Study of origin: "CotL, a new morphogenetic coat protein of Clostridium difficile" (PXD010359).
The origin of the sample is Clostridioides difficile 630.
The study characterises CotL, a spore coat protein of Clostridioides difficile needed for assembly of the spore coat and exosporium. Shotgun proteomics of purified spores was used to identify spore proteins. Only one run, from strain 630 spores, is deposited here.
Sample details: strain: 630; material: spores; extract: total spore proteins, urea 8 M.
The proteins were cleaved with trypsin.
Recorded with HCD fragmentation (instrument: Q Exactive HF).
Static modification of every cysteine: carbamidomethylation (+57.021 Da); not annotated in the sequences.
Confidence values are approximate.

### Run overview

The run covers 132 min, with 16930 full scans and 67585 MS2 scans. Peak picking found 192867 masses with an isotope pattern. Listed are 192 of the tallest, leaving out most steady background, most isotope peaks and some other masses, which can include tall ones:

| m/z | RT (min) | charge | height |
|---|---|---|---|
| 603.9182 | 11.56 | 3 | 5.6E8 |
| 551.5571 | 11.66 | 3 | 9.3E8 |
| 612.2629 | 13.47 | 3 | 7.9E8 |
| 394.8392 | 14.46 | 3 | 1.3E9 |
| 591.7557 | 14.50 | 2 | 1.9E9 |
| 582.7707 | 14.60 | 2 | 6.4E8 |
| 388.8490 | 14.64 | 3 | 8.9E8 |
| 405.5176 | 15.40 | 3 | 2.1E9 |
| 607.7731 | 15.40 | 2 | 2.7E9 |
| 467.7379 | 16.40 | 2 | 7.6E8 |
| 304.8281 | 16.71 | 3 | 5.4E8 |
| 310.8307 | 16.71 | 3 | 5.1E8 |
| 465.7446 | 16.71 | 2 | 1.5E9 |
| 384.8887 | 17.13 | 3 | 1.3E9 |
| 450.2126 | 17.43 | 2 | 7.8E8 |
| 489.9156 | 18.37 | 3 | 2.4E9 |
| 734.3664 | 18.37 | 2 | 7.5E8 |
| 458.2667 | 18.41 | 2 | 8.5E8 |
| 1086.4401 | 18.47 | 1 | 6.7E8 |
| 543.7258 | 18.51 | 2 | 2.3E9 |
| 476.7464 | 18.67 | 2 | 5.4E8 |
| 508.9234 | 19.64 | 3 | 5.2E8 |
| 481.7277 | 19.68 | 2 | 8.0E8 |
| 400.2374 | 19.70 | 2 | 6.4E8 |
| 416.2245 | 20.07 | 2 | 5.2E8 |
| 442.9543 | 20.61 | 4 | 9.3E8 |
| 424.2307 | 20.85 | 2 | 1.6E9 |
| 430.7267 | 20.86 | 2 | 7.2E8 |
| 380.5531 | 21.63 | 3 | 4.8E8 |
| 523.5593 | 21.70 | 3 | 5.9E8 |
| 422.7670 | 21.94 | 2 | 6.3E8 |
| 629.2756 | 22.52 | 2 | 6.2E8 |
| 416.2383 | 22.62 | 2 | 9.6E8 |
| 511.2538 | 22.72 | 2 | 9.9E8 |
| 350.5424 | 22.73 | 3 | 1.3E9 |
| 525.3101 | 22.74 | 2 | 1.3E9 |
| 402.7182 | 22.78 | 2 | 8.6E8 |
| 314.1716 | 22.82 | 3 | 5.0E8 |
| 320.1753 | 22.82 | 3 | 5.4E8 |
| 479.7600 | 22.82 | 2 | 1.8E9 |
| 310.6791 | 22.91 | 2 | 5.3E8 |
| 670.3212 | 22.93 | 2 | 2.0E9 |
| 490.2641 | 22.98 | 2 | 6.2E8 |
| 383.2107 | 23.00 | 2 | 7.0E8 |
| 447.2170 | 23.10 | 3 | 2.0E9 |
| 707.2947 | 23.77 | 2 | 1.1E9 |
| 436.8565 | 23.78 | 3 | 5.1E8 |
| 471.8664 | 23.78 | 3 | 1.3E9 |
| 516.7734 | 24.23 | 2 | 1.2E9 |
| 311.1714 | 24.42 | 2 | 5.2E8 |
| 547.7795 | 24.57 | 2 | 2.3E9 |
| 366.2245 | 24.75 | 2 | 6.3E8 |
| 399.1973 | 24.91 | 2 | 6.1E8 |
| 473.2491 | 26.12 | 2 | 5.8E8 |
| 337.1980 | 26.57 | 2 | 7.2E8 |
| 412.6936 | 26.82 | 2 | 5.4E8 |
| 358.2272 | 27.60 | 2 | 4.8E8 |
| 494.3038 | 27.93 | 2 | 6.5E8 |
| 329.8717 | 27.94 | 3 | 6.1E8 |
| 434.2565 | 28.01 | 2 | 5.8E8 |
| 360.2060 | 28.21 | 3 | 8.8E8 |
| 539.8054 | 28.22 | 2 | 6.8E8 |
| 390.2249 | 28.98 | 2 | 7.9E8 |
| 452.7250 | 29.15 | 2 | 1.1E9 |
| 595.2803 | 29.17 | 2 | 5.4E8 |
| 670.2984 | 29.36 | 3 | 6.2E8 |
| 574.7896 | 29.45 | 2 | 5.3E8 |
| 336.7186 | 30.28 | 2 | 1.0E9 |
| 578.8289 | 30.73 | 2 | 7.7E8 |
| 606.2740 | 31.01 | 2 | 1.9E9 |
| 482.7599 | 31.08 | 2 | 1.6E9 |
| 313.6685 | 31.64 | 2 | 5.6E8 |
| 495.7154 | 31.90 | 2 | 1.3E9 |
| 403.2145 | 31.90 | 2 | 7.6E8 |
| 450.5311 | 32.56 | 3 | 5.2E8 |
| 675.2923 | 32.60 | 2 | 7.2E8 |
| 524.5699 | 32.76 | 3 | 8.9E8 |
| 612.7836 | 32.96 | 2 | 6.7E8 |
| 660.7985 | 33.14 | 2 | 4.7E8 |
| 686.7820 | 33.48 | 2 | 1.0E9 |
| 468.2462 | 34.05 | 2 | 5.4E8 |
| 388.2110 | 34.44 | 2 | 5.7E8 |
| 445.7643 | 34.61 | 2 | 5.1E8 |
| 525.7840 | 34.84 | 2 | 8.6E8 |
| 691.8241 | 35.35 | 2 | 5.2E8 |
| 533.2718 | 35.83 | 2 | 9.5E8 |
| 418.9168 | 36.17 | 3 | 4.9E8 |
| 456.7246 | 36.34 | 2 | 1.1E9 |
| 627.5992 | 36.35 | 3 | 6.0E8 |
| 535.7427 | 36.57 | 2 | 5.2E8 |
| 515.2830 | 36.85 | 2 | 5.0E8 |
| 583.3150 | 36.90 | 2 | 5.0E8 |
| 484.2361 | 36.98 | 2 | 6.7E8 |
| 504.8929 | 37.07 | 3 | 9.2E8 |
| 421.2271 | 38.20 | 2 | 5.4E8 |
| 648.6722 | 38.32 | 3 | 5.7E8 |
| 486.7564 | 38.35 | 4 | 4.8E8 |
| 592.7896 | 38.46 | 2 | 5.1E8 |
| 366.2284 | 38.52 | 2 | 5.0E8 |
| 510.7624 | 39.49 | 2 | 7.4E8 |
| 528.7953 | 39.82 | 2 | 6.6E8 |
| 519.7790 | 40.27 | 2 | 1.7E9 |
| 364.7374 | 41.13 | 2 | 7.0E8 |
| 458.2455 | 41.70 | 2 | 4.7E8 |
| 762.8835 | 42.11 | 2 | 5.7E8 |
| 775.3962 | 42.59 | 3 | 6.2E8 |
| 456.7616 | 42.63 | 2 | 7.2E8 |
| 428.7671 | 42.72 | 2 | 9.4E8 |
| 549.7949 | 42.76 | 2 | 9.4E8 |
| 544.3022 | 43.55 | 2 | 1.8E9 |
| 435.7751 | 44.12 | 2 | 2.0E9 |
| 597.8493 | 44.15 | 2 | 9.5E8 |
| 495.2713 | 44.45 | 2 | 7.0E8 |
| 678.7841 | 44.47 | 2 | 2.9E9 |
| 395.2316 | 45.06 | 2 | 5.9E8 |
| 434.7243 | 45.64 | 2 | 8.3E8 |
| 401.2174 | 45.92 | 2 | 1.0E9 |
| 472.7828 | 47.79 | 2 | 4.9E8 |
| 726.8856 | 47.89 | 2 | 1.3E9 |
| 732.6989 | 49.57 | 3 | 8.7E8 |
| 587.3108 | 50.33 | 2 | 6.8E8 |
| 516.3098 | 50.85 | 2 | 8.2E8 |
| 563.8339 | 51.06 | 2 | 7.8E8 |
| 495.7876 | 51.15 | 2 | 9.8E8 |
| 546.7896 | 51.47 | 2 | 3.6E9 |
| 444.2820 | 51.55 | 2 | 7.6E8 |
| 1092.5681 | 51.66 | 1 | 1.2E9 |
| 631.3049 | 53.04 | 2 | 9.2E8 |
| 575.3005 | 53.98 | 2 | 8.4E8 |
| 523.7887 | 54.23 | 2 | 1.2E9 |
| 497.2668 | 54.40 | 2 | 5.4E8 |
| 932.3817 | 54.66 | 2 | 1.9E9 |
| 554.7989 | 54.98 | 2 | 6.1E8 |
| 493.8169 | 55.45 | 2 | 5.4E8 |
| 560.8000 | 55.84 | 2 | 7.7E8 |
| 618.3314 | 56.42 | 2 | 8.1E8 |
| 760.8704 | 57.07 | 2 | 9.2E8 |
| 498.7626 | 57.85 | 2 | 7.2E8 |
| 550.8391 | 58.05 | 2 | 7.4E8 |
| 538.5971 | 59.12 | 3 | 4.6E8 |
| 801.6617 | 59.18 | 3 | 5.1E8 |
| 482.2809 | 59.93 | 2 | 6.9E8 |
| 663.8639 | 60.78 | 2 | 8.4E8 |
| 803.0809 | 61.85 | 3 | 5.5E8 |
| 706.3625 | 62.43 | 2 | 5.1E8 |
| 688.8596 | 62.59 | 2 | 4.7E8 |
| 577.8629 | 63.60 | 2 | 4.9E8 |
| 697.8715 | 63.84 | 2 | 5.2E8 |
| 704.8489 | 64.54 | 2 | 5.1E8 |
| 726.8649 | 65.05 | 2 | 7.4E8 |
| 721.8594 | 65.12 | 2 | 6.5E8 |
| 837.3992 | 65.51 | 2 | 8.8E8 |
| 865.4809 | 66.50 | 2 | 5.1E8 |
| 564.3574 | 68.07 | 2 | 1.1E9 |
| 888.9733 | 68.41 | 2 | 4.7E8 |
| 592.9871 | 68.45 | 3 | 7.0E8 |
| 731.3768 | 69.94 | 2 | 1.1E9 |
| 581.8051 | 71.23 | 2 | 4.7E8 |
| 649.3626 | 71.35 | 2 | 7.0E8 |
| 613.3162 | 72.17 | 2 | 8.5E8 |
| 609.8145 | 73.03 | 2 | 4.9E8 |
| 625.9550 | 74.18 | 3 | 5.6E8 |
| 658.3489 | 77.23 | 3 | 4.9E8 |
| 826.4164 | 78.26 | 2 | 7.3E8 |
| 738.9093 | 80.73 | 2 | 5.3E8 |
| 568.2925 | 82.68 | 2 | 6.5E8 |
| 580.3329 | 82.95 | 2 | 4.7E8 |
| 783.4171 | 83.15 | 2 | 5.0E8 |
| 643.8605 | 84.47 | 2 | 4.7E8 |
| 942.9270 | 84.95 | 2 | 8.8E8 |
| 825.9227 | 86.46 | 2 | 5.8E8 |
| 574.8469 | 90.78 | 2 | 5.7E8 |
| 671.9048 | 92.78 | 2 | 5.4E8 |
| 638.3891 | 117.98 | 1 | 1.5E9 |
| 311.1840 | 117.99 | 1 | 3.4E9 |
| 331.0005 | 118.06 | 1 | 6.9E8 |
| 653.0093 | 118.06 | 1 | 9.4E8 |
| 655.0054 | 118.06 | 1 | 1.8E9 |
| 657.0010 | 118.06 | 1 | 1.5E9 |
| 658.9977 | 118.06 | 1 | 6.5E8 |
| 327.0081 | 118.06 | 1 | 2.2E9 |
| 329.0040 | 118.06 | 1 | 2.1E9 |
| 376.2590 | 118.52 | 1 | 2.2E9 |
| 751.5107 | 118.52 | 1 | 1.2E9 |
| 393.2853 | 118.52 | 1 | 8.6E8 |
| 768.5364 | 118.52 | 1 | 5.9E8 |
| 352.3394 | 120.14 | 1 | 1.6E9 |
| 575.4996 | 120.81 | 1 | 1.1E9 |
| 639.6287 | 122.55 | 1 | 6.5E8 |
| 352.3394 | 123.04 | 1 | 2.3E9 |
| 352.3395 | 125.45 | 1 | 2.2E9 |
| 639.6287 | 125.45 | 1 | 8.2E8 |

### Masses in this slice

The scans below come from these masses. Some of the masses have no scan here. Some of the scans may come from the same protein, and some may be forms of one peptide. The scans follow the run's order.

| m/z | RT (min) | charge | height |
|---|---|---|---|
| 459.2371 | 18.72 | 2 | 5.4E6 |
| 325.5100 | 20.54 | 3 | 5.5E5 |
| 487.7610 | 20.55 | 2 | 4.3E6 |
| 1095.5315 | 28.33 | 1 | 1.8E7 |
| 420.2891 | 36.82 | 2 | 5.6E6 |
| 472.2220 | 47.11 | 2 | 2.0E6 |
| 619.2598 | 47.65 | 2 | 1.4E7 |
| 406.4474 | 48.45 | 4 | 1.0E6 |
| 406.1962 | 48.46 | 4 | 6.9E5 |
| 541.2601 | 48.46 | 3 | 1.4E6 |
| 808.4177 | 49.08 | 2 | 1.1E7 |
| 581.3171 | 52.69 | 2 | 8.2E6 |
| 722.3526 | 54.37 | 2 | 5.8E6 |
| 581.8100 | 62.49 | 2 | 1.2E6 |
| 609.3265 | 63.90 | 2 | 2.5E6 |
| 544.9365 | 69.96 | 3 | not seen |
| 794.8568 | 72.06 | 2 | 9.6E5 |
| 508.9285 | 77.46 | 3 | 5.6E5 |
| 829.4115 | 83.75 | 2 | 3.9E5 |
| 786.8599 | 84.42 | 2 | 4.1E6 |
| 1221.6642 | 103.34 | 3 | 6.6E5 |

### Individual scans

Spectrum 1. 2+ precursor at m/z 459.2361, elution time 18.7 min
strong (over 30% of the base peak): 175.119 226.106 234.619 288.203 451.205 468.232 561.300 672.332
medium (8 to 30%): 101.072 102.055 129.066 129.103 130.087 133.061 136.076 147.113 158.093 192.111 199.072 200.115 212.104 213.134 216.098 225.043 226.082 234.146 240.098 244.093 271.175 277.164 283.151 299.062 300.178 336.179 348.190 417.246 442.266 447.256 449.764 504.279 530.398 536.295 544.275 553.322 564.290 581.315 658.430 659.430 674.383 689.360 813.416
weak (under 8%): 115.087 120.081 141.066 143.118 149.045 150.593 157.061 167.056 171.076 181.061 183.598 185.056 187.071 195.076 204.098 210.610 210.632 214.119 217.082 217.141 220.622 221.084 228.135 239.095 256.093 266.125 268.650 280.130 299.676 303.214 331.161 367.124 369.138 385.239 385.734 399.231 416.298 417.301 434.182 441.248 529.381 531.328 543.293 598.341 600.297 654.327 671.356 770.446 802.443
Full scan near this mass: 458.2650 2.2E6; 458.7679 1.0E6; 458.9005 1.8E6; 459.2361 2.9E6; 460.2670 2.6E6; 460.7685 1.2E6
Ion assignments:
m/z 147.11: y1 +K
m/z 234.15: y2 +S
m/z 348.19: y3 +N
m/z 447.26: y4 +V
m/z 561.30: y5 +N
m/z 674.38: y6 +L
m/z 244.09: b2 +NE
m/z 129.10: y1-H2O
m/z 130.09: y1-NH3
m/z 331.16: y3-NH3
m/z 543.29: y5-H2O
m/z 544.28: y5-NH3
m/z 226.08: b2-H2O
m/z 216.10: a2
m/z 102.06: immonium E
Possible identities: {"NELNVNSK": "99%"}

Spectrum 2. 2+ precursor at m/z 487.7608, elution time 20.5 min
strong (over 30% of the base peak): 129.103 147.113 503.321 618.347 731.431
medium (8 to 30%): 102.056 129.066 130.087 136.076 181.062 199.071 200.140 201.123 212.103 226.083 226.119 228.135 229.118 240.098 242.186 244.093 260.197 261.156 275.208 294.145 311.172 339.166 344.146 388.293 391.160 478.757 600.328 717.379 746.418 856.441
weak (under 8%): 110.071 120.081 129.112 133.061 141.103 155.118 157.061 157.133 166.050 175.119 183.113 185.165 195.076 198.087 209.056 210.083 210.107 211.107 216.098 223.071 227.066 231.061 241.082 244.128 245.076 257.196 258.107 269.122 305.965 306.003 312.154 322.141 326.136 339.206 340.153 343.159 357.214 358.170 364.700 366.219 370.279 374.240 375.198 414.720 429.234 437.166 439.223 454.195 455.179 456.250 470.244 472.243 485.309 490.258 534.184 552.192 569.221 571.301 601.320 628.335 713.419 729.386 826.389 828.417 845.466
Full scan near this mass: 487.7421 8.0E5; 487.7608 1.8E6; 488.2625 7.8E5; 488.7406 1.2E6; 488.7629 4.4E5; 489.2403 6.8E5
Ion assignments:
m/z 147.11: y1 +K
m/z 275.21: y2 +K
m/z 388.29: y3 +I
m/z 503.32: y4 +D
m/z 618.35: y5 +D
m/z 731.43: y6 +L
m/z 366.22: y6++
m/z 244.09: b2 +EN
m/z 828.42: b7
m/z 129.10: y1-H2O
m/z 130.09: y1-NH3
m/z 257.20: y2-H2O
m/z 370.28: y3-H2O
m/z 485.31: y4-H2O
m/z 601.32: y5-NH3
m/z 713.42: y6-H2O
m/z 357.21: y6-H2O++
m/z 226.08: b2-H2O
m/z 227.07: b2-NH3
m/z 339.17: b3-H2O
m/z 340.15: b3-NH3
m/z 454.20: b4-H2O
m/z 455.18: b4-NH3
m/z 569.22: b5-H2O
m/z 102.06: a1
m/z 216.10: a2
m/z 478.76: parent-H2O++
m/z 200.14: internal-NL-CO
m/z 201.12: internal-LD-CO
m/z 228.14: internal-NL
m/z 229.12: internal-LD
m/z 231.06: internal-DD
m/z 242.19: internal-IK
m/z 343.16: internal-NLD
m/z 344.15: internal-LDD
m/z 472.24: internal-DDIK
Possible identities: {"ENLDDIKK": "99%"}

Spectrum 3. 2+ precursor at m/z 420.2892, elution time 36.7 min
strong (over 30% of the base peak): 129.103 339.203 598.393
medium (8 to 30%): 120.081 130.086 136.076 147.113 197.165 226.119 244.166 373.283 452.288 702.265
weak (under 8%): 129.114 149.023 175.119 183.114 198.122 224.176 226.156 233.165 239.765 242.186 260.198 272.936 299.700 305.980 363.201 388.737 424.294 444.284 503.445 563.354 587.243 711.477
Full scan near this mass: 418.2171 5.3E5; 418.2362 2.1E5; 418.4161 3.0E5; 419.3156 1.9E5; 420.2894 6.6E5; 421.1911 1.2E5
Ion assignments:
m/z 147.11: y1 +K
m/z 260.20: y2 +I
m/z 373.28: y3 +L
m/z 598.39: y5 +PQ
m/z 299.70: y5++
m/z 711.48: y6 +I
m/z 242.19: b2 +KI
m/z 129.10: y1-H2O
m/z 130.09: y1-NH3
m/z 224.18: b2-H2O
m/z 563.35: b5-NH3
m/z 339.20: internal-IPQ
m/z 452.29: internal-IPQL
Possible identities: {"KIPQLIK": "99%"}

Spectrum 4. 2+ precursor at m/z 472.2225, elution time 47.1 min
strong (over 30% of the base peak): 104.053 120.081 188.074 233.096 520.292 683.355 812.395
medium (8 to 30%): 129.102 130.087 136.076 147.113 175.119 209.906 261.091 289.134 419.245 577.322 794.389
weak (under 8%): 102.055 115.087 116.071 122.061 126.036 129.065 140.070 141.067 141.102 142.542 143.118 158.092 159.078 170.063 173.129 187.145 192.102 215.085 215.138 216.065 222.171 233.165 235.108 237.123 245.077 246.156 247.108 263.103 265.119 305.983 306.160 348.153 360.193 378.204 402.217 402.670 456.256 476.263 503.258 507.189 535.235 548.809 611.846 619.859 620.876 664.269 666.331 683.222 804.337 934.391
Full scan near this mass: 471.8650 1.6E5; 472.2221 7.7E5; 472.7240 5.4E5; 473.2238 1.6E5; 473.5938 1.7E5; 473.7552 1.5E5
Ion assignments:
m/z 175.12: y1 +R
m/z 306.16: y2 +M
m/z 419.25: y3 +L
m/z 520.29: y4 +T
m/z 683.36: y5 +Y
m/z 812.40: y6 +E
m/z 261.09: b2 +ME
m/z 158.09: y1-NH3
m/z 289.13: y2-NH3
m/z 402.22: y3-NH3
m/z 666.33: y5-NH3
m/z 794.39: y6-H2O
m/z 507.19: b4-H2O
m/z 233.10: a2
m/z 187.15: internal-TL-CO
m/z 215.14: internal-TL
m/z 237.12: internal-YT-CO
m/z 247.11: internal-YT-H2O
m/z 265.12: internal-YT
m/z 360.19: internal-YTL-H2O
m/z 378.20: internal-YTL
m/z 102.06: immonium E
m/z 104.05: immonium M
m/z 136.08: immonium Y
Possible identities: {"MEYTLMR": "99%"}

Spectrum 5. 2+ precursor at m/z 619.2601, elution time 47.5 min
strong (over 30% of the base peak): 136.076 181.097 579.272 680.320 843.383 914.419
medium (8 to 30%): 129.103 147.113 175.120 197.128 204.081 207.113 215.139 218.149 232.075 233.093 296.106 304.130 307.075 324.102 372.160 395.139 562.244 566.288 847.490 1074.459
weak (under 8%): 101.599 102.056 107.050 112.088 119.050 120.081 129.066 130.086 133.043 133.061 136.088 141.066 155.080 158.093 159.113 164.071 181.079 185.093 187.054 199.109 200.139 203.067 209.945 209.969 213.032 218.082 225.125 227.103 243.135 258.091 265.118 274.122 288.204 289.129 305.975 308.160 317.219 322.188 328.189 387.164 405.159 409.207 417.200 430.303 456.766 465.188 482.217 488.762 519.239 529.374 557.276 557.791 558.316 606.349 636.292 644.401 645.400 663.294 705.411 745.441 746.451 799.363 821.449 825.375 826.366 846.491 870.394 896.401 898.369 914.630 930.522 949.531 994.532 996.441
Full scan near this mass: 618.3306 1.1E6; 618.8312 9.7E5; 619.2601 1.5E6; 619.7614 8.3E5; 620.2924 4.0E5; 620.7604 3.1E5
Ion assignments:
m/z 175.12: y1 +R
m/z 322.19: y2 +F
m/z 482.22: y3 +C
m/z 579.27: y4 +P
m/z 680.32: y5 +T
m/z 843.38: y6 +Y
m/z 914.42: y7 +A
m/z 1074.46: y8 +C
m/z 324.10: b2 +YC
m/z 395.14: b3 +A
m/z 158.09: y1-NH3
m/z 465.19: y3-NH3
m/z 562.24: y4-NH3
m/z 663.29: y5-NH3
m/z 825.38: y6-H2O
m/z 896.40: y7-H2O
m/z 296.11: a2
m/z 181.10: internal-TP-H2O
m/z 199.11: internal-TP
m/z 204.08: internal-CA-CO
m/z 232.08: internal-CA
m/z 258.09: internal-PC
m/z 265.12: internal-YT
m/z 405.16: internal-PCF
m/z 112.09: immonium R-NH3
m/z 120.08: immonium F
m/z 133.04: immonium C(cam)
m/z 136.08: immonium Y
Possible identities: {"YCAYTPCFR": "99%"}

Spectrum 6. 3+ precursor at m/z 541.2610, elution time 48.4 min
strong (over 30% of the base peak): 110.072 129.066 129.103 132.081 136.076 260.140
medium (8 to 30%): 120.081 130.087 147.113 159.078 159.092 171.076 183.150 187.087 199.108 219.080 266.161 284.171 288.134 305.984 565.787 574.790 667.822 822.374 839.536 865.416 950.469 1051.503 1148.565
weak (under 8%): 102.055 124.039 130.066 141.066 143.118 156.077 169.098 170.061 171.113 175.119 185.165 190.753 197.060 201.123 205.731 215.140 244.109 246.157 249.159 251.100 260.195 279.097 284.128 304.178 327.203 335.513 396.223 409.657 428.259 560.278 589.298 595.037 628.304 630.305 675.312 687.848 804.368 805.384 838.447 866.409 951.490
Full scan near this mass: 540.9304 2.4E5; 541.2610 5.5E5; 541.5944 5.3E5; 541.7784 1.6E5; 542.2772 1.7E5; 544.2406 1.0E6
Ion assignments:
m/z 147.11: y1 +K
m/z 284.17: y2 +H
m/z 560.28: y4 +FE
m/z 675.31: y5 +D
m/z 822.37: y6 +F
m/z 950.47: y7 +K
m/z 1051.50: y8 +T
m/z 1148.57: y9 +P
m/z 574.79: y9++
m/z 667.82: y11++ +GE
m/z 288.13: b2 +TW
m/z 129.10: y1-H2O
m/z 130.09: y1-NH3
m/z 266.16: y2-H2O
m/z 804.37: y6-H2O
m/z 565.79: y9-H2O++
m/z 630.31: y10-H2O++
m/z 260.14: a2
m/z 327.20: internal-PTK
m/z 589.30: internal-PTKFD
m/z 102.06: immonium E
m/z 110.07: immonium H
m/z 120.08: immonium F
m/z 159.09: immonium W
Possible identities: {"TWGEPTKFDFEHK": "99%"}

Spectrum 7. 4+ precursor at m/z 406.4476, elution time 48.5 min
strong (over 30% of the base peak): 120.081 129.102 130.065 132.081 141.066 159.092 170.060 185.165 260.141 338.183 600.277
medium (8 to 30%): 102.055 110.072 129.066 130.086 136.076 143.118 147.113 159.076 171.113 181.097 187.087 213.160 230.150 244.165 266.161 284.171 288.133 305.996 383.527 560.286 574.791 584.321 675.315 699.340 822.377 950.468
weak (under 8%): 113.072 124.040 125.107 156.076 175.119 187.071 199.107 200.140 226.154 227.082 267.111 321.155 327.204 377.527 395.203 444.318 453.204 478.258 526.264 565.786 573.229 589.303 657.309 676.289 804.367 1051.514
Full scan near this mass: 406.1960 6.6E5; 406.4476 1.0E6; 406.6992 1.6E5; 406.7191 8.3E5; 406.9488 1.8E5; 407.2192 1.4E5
Ion assignments:
m/z 147.11: y1 +K
m/z 284.17: y2 +H
m/z 560.29: y4 +FE
m/z 675.32: y5 +D
m/z 822.38: y6 +F
m/z 950.47: y7 +K
m/z 1051.51: y8 +T
m/z 526.26: y8++
m/z 574.79: y9++ +P
m/z 383.53: y9+++
m/z 288.13: b2 +TW
m/z 129.10: y1-H2O
m/z 130.09: y1-NH3
m/z 266.16: y2-H2O
m/z 395.20: y3-H2O
m/z 657.31: y5-H2O
m/z 804.37: y6-H2O
m/z 565.79: y9-H2O++
m/z 260.14: a2
m/z 327.20: internal-PTK
m/z 102.06: immonium E
m/z 110.07: immonium H
m/z 120.08: immonium F
m/z 159.09: immonium W
Possible identities: {"TWGEPTKFDFEHK isolated at M+1": "99%"}

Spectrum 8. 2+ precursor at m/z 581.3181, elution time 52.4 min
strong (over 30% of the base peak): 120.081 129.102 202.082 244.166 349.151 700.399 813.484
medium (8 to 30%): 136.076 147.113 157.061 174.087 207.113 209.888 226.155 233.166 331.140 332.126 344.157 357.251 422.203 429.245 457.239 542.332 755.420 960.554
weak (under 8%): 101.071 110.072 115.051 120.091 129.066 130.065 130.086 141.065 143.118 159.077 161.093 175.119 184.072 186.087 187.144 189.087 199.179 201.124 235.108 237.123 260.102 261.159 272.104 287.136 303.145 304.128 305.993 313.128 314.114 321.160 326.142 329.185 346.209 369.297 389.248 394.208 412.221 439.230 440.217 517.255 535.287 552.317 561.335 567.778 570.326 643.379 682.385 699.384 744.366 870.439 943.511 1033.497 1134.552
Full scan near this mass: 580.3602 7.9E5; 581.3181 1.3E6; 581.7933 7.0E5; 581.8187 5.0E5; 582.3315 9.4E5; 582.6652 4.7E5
Ion assignments:
m/z 147.11: y1 +K
m/z 244.17: y2 +P
m/z 357.25: y3 +L
m/z 542.33: y5 +GQ
m/z 643.38: y6 +T
m/z 700.40: y7 +G
m/z 813.48: y8 +I
m/z 960.55: y9 +F
m/z 202.08: b2 +NS
m/z 349.15: b3 +F
m/z 129.10: y1-H2O
m/z 130.09: y1-NH3
m/z 226.16: y2-H2O
m/z 682.39: y7-H2O
m/z 184.07: b2-H2O
m/z 331.14: b3-H2O
m/z 332.13: b3-NH3
m/z 174.09: a2
m/z 321.16: a3
m/z 141.07: internal-GT-H2O
m/z 159.08: internal-GT
m/z 186.09: internal-GQ
m/z 207.11: internal-SF-CO
m/z 233.17: internal-FI-CO
m/z 235.11: internal-SF
m/z 261.16: internal-FI
m/z 287.14: internal-TGQ
m/z 329.19: internal-IGTG
m/z 344.16: internal-GTGQ
m/z 101.07: immonium Q
m/z 120.08: immonium F
Possible identities: {"NSFIGTGQLPK": "70%", "NSFLGTGQLPK": "30%"}

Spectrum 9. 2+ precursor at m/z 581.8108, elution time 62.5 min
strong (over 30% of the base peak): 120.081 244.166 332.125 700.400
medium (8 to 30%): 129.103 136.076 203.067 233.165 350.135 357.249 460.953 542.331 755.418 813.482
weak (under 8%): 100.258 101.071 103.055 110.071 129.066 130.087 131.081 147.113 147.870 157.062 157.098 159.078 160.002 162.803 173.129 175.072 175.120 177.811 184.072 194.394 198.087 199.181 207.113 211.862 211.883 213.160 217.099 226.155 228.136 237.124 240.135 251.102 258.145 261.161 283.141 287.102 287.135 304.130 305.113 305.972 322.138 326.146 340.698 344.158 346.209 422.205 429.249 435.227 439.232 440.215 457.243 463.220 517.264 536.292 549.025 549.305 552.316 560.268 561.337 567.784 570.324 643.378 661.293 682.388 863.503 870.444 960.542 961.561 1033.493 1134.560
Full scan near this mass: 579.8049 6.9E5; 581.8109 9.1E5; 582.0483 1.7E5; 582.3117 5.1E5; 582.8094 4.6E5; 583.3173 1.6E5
Ion assignments:
m/z 147.11: y1 +K
m/z 244.17: y2 +P
m/z 357.25: y3 +L
m/z 542.33: y5 +GQ
m/z 643.38: y6 +T
m/z 700.40: y7 +G
m/z 813.48: y8 +I
m/z 203.07: b2 +N[+0.9840]S
m/z 350.14: b3 +F
m/z 463.22: b4 +I
m/z 129.10: y1-H2O
m/z 130.09: y1-NH3
m/z 226.16: y2-H2O
m/z 682.39: y7-H2O
m/z 332.13: b3-H2O
m/z 175.07: a2
m/z 322.14: a3
m/z 435.23: a4
m/z 131.08: internal-GT-CO
m/z 159.08: internal-GT
m/z 233.17: internal-FI-CO
m/z 261.16: internal-FI
m/z 287.14: internal-TGQ
m/z 344.16: internal-GTGQ
m/z 101.07: immonium Q
m/z 120.08: immonium F
Possible identities: {"N[+0.9840]SFIGTGQLPK": "65%", "N[+0.9840]SFLGTGQLPK": "30%"}

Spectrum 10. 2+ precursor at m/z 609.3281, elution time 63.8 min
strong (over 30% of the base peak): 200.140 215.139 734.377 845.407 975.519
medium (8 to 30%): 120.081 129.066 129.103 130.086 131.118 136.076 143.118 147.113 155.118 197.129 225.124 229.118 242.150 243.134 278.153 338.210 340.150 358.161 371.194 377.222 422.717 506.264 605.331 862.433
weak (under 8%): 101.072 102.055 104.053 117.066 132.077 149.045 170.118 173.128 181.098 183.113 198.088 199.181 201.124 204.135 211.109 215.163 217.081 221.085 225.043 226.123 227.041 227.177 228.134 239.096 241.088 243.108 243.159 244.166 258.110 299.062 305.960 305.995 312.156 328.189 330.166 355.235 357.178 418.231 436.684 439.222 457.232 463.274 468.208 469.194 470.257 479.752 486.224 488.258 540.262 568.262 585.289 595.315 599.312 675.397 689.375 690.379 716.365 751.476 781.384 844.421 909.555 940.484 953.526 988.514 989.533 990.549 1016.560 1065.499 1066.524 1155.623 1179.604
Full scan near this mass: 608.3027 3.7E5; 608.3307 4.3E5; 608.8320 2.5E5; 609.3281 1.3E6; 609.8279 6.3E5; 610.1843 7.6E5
Ion assignments:
m/z 147.11: y1 +K
m/z 278.15: y2 +M
m/z 377.22: y3 +V
m/z 506.26: y4 +E
m/z 605.33: y5 +V
m/z 734.38: y6 +E
m/z 862.43: y7 +Q
m/z 975.52: y8 +L
m/z 488.26: y8++
m/z 243.13: b2 +EI
m/z 129.10: y1-H2O
m/z 130.09: y1-NH3
m/z 716.37: y6-H2O
m/z 844.42: y7-H2O
m/z 845.41: y7-NH3
m/z 422.72: y7-H2O++
m/z 479.75: y8-NH3++
m/z 225.12: b2-H2O
m/z 338.21: b3-H2O
m/z 595.32: b5-H2O
m/z 102.06: a1
m/z 215.14: a2
m/z 199.18: internal-IL-CO
m/z 201.12: internal-EV-CO
m/z 211.11: internal-EV-H2O
m/z 227.18: internal-IL
m/z 229.12: internal-EV
m/z 242.15: internal-LQ
m/z 258.11: internal-QE
m/z 328.19: internal-VEV
m/z 340.15: internal-EVE-H2O
m/z 355.24: internal-ILQ
m/z 357.18: internal-QEV
m/z 358.16: internal-EVE
m/z 371.19: internal-LQE
m/z 457.23: internal-EVEV
m/z 470.26: internal-LQEV
m/z 101.07: immonium Q
m/z 104.05: immonium M
Possible identities: {"EILQEVEVMK": "99%"}

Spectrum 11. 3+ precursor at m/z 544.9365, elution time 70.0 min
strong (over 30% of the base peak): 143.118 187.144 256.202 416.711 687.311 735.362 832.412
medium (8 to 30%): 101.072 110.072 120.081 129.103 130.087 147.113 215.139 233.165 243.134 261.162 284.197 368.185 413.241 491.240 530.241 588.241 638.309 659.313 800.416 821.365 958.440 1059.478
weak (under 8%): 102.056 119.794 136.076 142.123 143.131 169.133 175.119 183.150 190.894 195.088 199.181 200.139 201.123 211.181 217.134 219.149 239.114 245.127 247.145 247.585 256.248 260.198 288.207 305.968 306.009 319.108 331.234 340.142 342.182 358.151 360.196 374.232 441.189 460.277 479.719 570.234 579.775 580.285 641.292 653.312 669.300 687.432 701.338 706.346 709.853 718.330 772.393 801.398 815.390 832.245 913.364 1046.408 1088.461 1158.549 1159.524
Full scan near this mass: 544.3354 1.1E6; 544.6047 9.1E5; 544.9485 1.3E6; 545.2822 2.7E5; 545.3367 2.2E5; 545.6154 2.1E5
Ion assignments:
m/z 175.12: y1 +R
m/z 360.20: y3 +AN
m/z 491.24: y4 +M
m/z 638.31: y5 +F
m/z 735.36: y6 +P
m/z 368.19: y6++
m/z 832.41: y7 +P
m/z 416.71: y7++
m/z 195.09: b2 +HG
m/z 358.15: b3 +Y
m/z 588.24: b5 +TE
m/z 687.31: b6 +V
m/z 718.33: y6-NH3
m/z 815.39: y7-NH3
m/z 340.14: b3-H2O
m/z 441.19: b4-H2O
m/z 570.23: b5-H2O
m/z 669.30: b6-H2O
m/z 659.31: a6
m/z 342.18: internal-PPF
m/z 102.06: immonium E
m/z 110.07: immonium H
m/z 120.08: immonium F
m/z 136.08: immonium Y
Possible identities: {"HGYTEVLPPFMANR isolated at M+1": "99%"}

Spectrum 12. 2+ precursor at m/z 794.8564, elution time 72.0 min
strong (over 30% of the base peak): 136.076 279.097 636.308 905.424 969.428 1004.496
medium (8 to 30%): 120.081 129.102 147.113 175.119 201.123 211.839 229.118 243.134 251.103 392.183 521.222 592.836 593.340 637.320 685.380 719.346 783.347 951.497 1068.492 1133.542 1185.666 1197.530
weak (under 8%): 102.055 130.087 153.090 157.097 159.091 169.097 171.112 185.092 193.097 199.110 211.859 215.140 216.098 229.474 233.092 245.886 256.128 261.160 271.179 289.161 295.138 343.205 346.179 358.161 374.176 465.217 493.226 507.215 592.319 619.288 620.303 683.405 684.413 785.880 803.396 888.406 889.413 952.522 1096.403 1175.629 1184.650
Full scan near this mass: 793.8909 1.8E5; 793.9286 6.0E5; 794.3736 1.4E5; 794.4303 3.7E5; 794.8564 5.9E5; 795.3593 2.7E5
Ion assignments:
m/z 175.12: y1 +R
m/z 289.16: y2 +N
m/z 636.31: y5 +PSY
m/z 783.35: y6 +M[+15.9949]
m/z 969.43: y7 +W
m/z 1068.49: y8 +V
m/z 1197.53: y9 +E
m/z 279.10: b2 +YD
m/z 392.18: b3 +L
m/z 521.22: b4 +E
m/z 619.29: y5-NH3
m/z 719.35: y6-CH4SO
m/z 905.42: y7-CH4SO
m/z 1004.50: y8-CH4SO
m/z 1133.54: y9-CH4SO
m/z 374.18: b3-H2O
m/z 889.41: b7-CH4SO
m/z 251.10: a2
m/z 493.23: a4
m/z 157.10: internal-PS-CO
m/z 185.09: internal-PS
m/z 201.12: internal-DL-CO
m/z 215.14: internal-LE-CO
m/z 229.12: internal-DL
m/z 243.13: internal-LE
m/z 358.16: internal-DLE
m/z 102.06: immonium E
m/z 136.08: immonium Y
m/z 159.09: immonium W
Possible identities: {"YDLEVWM[+15.9949]PSYNR": "99%"}

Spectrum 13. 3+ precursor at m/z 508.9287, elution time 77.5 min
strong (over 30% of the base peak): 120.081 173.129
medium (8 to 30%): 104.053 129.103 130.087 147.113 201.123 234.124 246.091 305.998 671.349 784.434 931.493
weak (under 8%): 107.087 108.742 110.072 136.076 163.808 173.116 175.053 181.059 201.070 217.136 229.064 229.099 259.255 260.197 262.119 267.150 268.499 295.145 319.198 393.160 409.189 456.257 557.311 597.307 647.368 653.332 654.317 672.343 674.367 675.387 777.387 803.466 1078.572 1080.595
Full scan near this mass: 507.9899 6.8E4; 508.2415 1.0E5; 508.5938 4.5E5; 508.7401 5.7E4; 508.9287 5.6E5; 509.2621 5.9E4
Ion assignments:
m/z 147.11: y1 +K
m/z 319.20: y3 +TA
m/z 456.26: y4 +H
m/z 557.31: y5 +T
m/z 671.35: y6 +N
m/z 784.43: y7 +L
m/z 931.49: y8 +F
m/z 1078.57: y9 +F
m/z 201.12: b2 +SL
m/z 129.10: y1-H2O
m/z 130.09: y1-NH3
m/z 653.33: y6-H2O
m/z 654.32: y6-NH3
m/z 173.13: a2
m/z 234.12: internal-NF-CO
m/z 246.09: internal-MN
m/z 262.12: internal-NF
m/z 267.15: internal-FF-CO
m/z 295.15: internal-FF
m/z 393.16: internal-MNF
m/z 409.19: internal-NFF
m/z 104.05: immonium M
m/z 110.07: immonium H
m/z 120.08: immonium F
Possible identities: {"SLMNFFLNTHTAK isolated at M+1": "99%"}

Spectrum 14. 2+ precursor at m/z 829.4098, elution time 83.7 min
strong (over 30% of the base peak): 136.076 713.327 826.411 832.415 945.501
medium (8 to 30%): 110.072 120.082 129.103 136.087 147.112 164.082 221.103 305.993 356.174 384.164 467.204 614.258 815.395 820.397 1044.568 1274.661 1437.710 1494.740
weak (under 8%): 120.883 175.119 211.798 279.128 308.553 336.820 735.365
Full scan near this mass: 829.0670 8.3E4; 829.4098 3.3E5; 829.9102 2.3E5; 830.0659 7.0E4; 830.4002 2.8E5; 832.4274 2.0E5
Ion assignments:
m/z 175.12: y1 +R
m/z 735.37: y6
m/z 832.42: y7 +P
m/z 945.50: y8 +L
m/z 1044.57: y9 +V
m/z 1274.66: y11 +TE
m/z 1437.71: y12 +Y
m/z 1494.74: y13 +G
m/z 164.08: b1 +[+26.0157]-H
m/z 221.10: b2 +G
m/z 384.16: b3 +Y
m/z 614.26: b5 +TE
m/z 713.33: b6 +V
m/z 826.41: b7 +L
m/z 815.40: y7-NH3
m/z 467.20: b4-H2O
m/z 136.09: a1
m/z 356.17: a3
m/z 110.07: immonium H
m/z 120.08: immonium F
m/z 136.08: immonium Y
Possible identities: {"[+26.0157]-HGYTEVLPPFMANR": "90%"}

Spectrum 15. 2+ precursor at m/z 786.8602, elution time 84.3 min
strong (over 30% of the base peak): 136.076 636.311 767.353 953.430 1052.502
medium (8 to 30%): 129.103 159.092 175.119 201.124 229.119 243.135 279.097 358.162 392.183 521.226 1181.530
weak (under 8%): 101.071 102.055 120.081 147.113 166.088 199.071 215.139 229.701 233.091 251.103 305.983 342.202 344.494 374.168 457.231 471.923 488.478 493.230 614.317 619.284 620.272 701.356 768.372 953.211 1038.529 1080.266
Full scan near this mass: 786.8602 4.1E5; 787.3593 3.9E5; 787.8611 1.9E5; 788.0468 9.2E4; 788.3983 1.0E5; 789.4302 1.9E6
Against scan 12, this peptide measures about 15.99 Da lighter. Recurring here: that scan's b2, b3, b4, y1 and y5. Moved by the same mass: scan 12's y6 to 767.35, y7 to 953.43, y8 to 1052.50, y9 to 1181.53.
Ion assignments:
m/z 175.12: y1 +R
m/z 636.31: y5
m/z 767.35: y6 +M
m/z 953.43: y7 +W
m/z 1052.50: y8 +V
m/z 1181.53: y9 +E
m/z 279.10: b2 +YD
m/z 392.18: b3 +L
m/z 521.23: b4 +E
m/z 619.28: y5-NH3
m/z 374.17: b3-H2O
m/z 251.10: a2
m/z 493.23: a4
m/z 201.12: internal-DL-CO
m/z 215.14: internal-LE-CO
m/z 229.12: internal-DL
m/z 243.14: internal-LE
m/z 342.20: internal-LEV
m/z 358.16: internal-DLE
m/z 457.23: internal-DLEV
m/z 102.06: immonium E
m/z 136.08: immonium Y
m/z 159.09: immonium W
Possible identities: {"YDLEVWMPSYNR": "99%"}

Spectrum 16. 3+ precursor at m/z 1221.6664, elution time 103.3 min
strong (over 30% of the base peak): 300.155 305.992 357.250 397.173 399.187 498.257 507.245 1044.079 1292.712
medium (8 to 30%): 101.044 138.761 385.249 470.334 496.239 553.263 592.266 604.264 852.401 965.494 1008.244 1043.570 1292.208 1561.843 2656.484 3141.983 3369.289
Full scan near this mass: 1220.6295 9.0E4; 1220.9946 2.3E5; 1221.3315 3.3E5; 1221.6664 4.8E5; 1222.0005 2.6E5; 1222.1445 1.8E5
Ion assignments:
m/z 357.25: y3 +PIK
m/z 470.33: y4 +L
m/z 385.25: y7++ +VAE
m/z 1561.84: y14
m/z 1043.57: y19++
m/z 1292.21: y24++
m/z 300.16: b3 +IEG
m/z 852.40: b7
m/z 965.49: b8 +L
m/z 399.19: internal-PTAE
m/z 498.26: internal-PTAEV
m/z 553.26: internal-LEYF
m/z 1044.08: y19++ 13C
m/z 1292.71: y24++ 13C
Possible identities: {"IEGLEYFLIPTAEVPVTNIHANEILDVAELPIK isolated at M+2": "80%", "IEGLEYFLIPTAEVPVTN[+0.9840]IHANEILDVAELPIK isolated at M+1": "10%"}

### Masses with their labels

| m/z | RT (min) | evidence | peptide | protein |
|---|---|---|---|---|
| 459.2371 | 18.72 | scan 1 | NELNVNSK | serS1 |
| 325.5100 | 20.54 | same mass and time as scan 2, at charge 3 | ENLDDIKK | serS1 |
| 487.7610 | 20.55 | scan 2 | ENLDDIKK | serS1 |
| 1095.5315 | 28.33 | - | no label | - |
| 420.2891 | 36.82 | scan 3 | KIPQLIK | serS1 |
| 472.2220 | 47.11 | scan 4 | MEYTLMR | serS1 |
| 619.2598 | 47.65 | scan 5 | YCAYTPCFR | serS1 |
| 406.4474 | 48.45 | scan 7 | TWGEPTKFDFEHK isolated at M+1 | serS1 |
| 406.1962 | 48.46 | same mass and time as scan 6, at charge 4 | TWGEPTKFDFEHK | serS1 |
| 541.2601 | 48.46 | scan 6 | TWGEPTKFDFEHK | serS1 |
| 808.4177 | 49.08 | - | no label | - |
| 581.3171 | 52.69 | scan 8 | NSFIGTGQLPK (I or L uncertain) | serS1 |
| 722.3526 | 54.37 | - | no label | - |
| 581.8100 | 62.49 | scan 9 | N[+0.9840]SFIGTGQLPK (I or L uncertain) | serS1 |
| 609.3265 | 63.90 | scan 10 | EILQEVEVMK | serS1 |
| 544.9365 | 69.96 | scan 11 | HGYTEVLPPFMANR isolated at M+1 | serS1 |
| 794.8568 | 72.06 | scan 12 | YDLEVWM[+15.9949]PSYNR | serS1 |
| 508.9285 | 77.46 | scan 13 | SLMNFFLNTHTAK isolated at M+1 | serS1 |
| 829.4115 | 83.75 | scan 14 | [+26.0157]-HGYTEVLPPFMANR | serS1 |
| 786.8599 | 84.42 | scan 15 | YDLEVWMPSYNR | serS1 |
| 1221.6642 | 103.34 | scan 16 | IEGLEYFLIPTAEVPVTNIHANEILDVAELPIK isolated at M+2 (uncertain) | serS1 |

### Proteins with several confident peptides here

- Scans 1, 2, 3, 4, 5, 6, 7, 8, 9, 10, 11, 12, 13, 14, 15 and 16: 12 peptides of Serine--tRNA ligase (serS1, Q18C97). These scans cover residues 9-16, 40-64, 97-103, 126-138, 176-213, 221-262 and 335-346 of its 423 residues.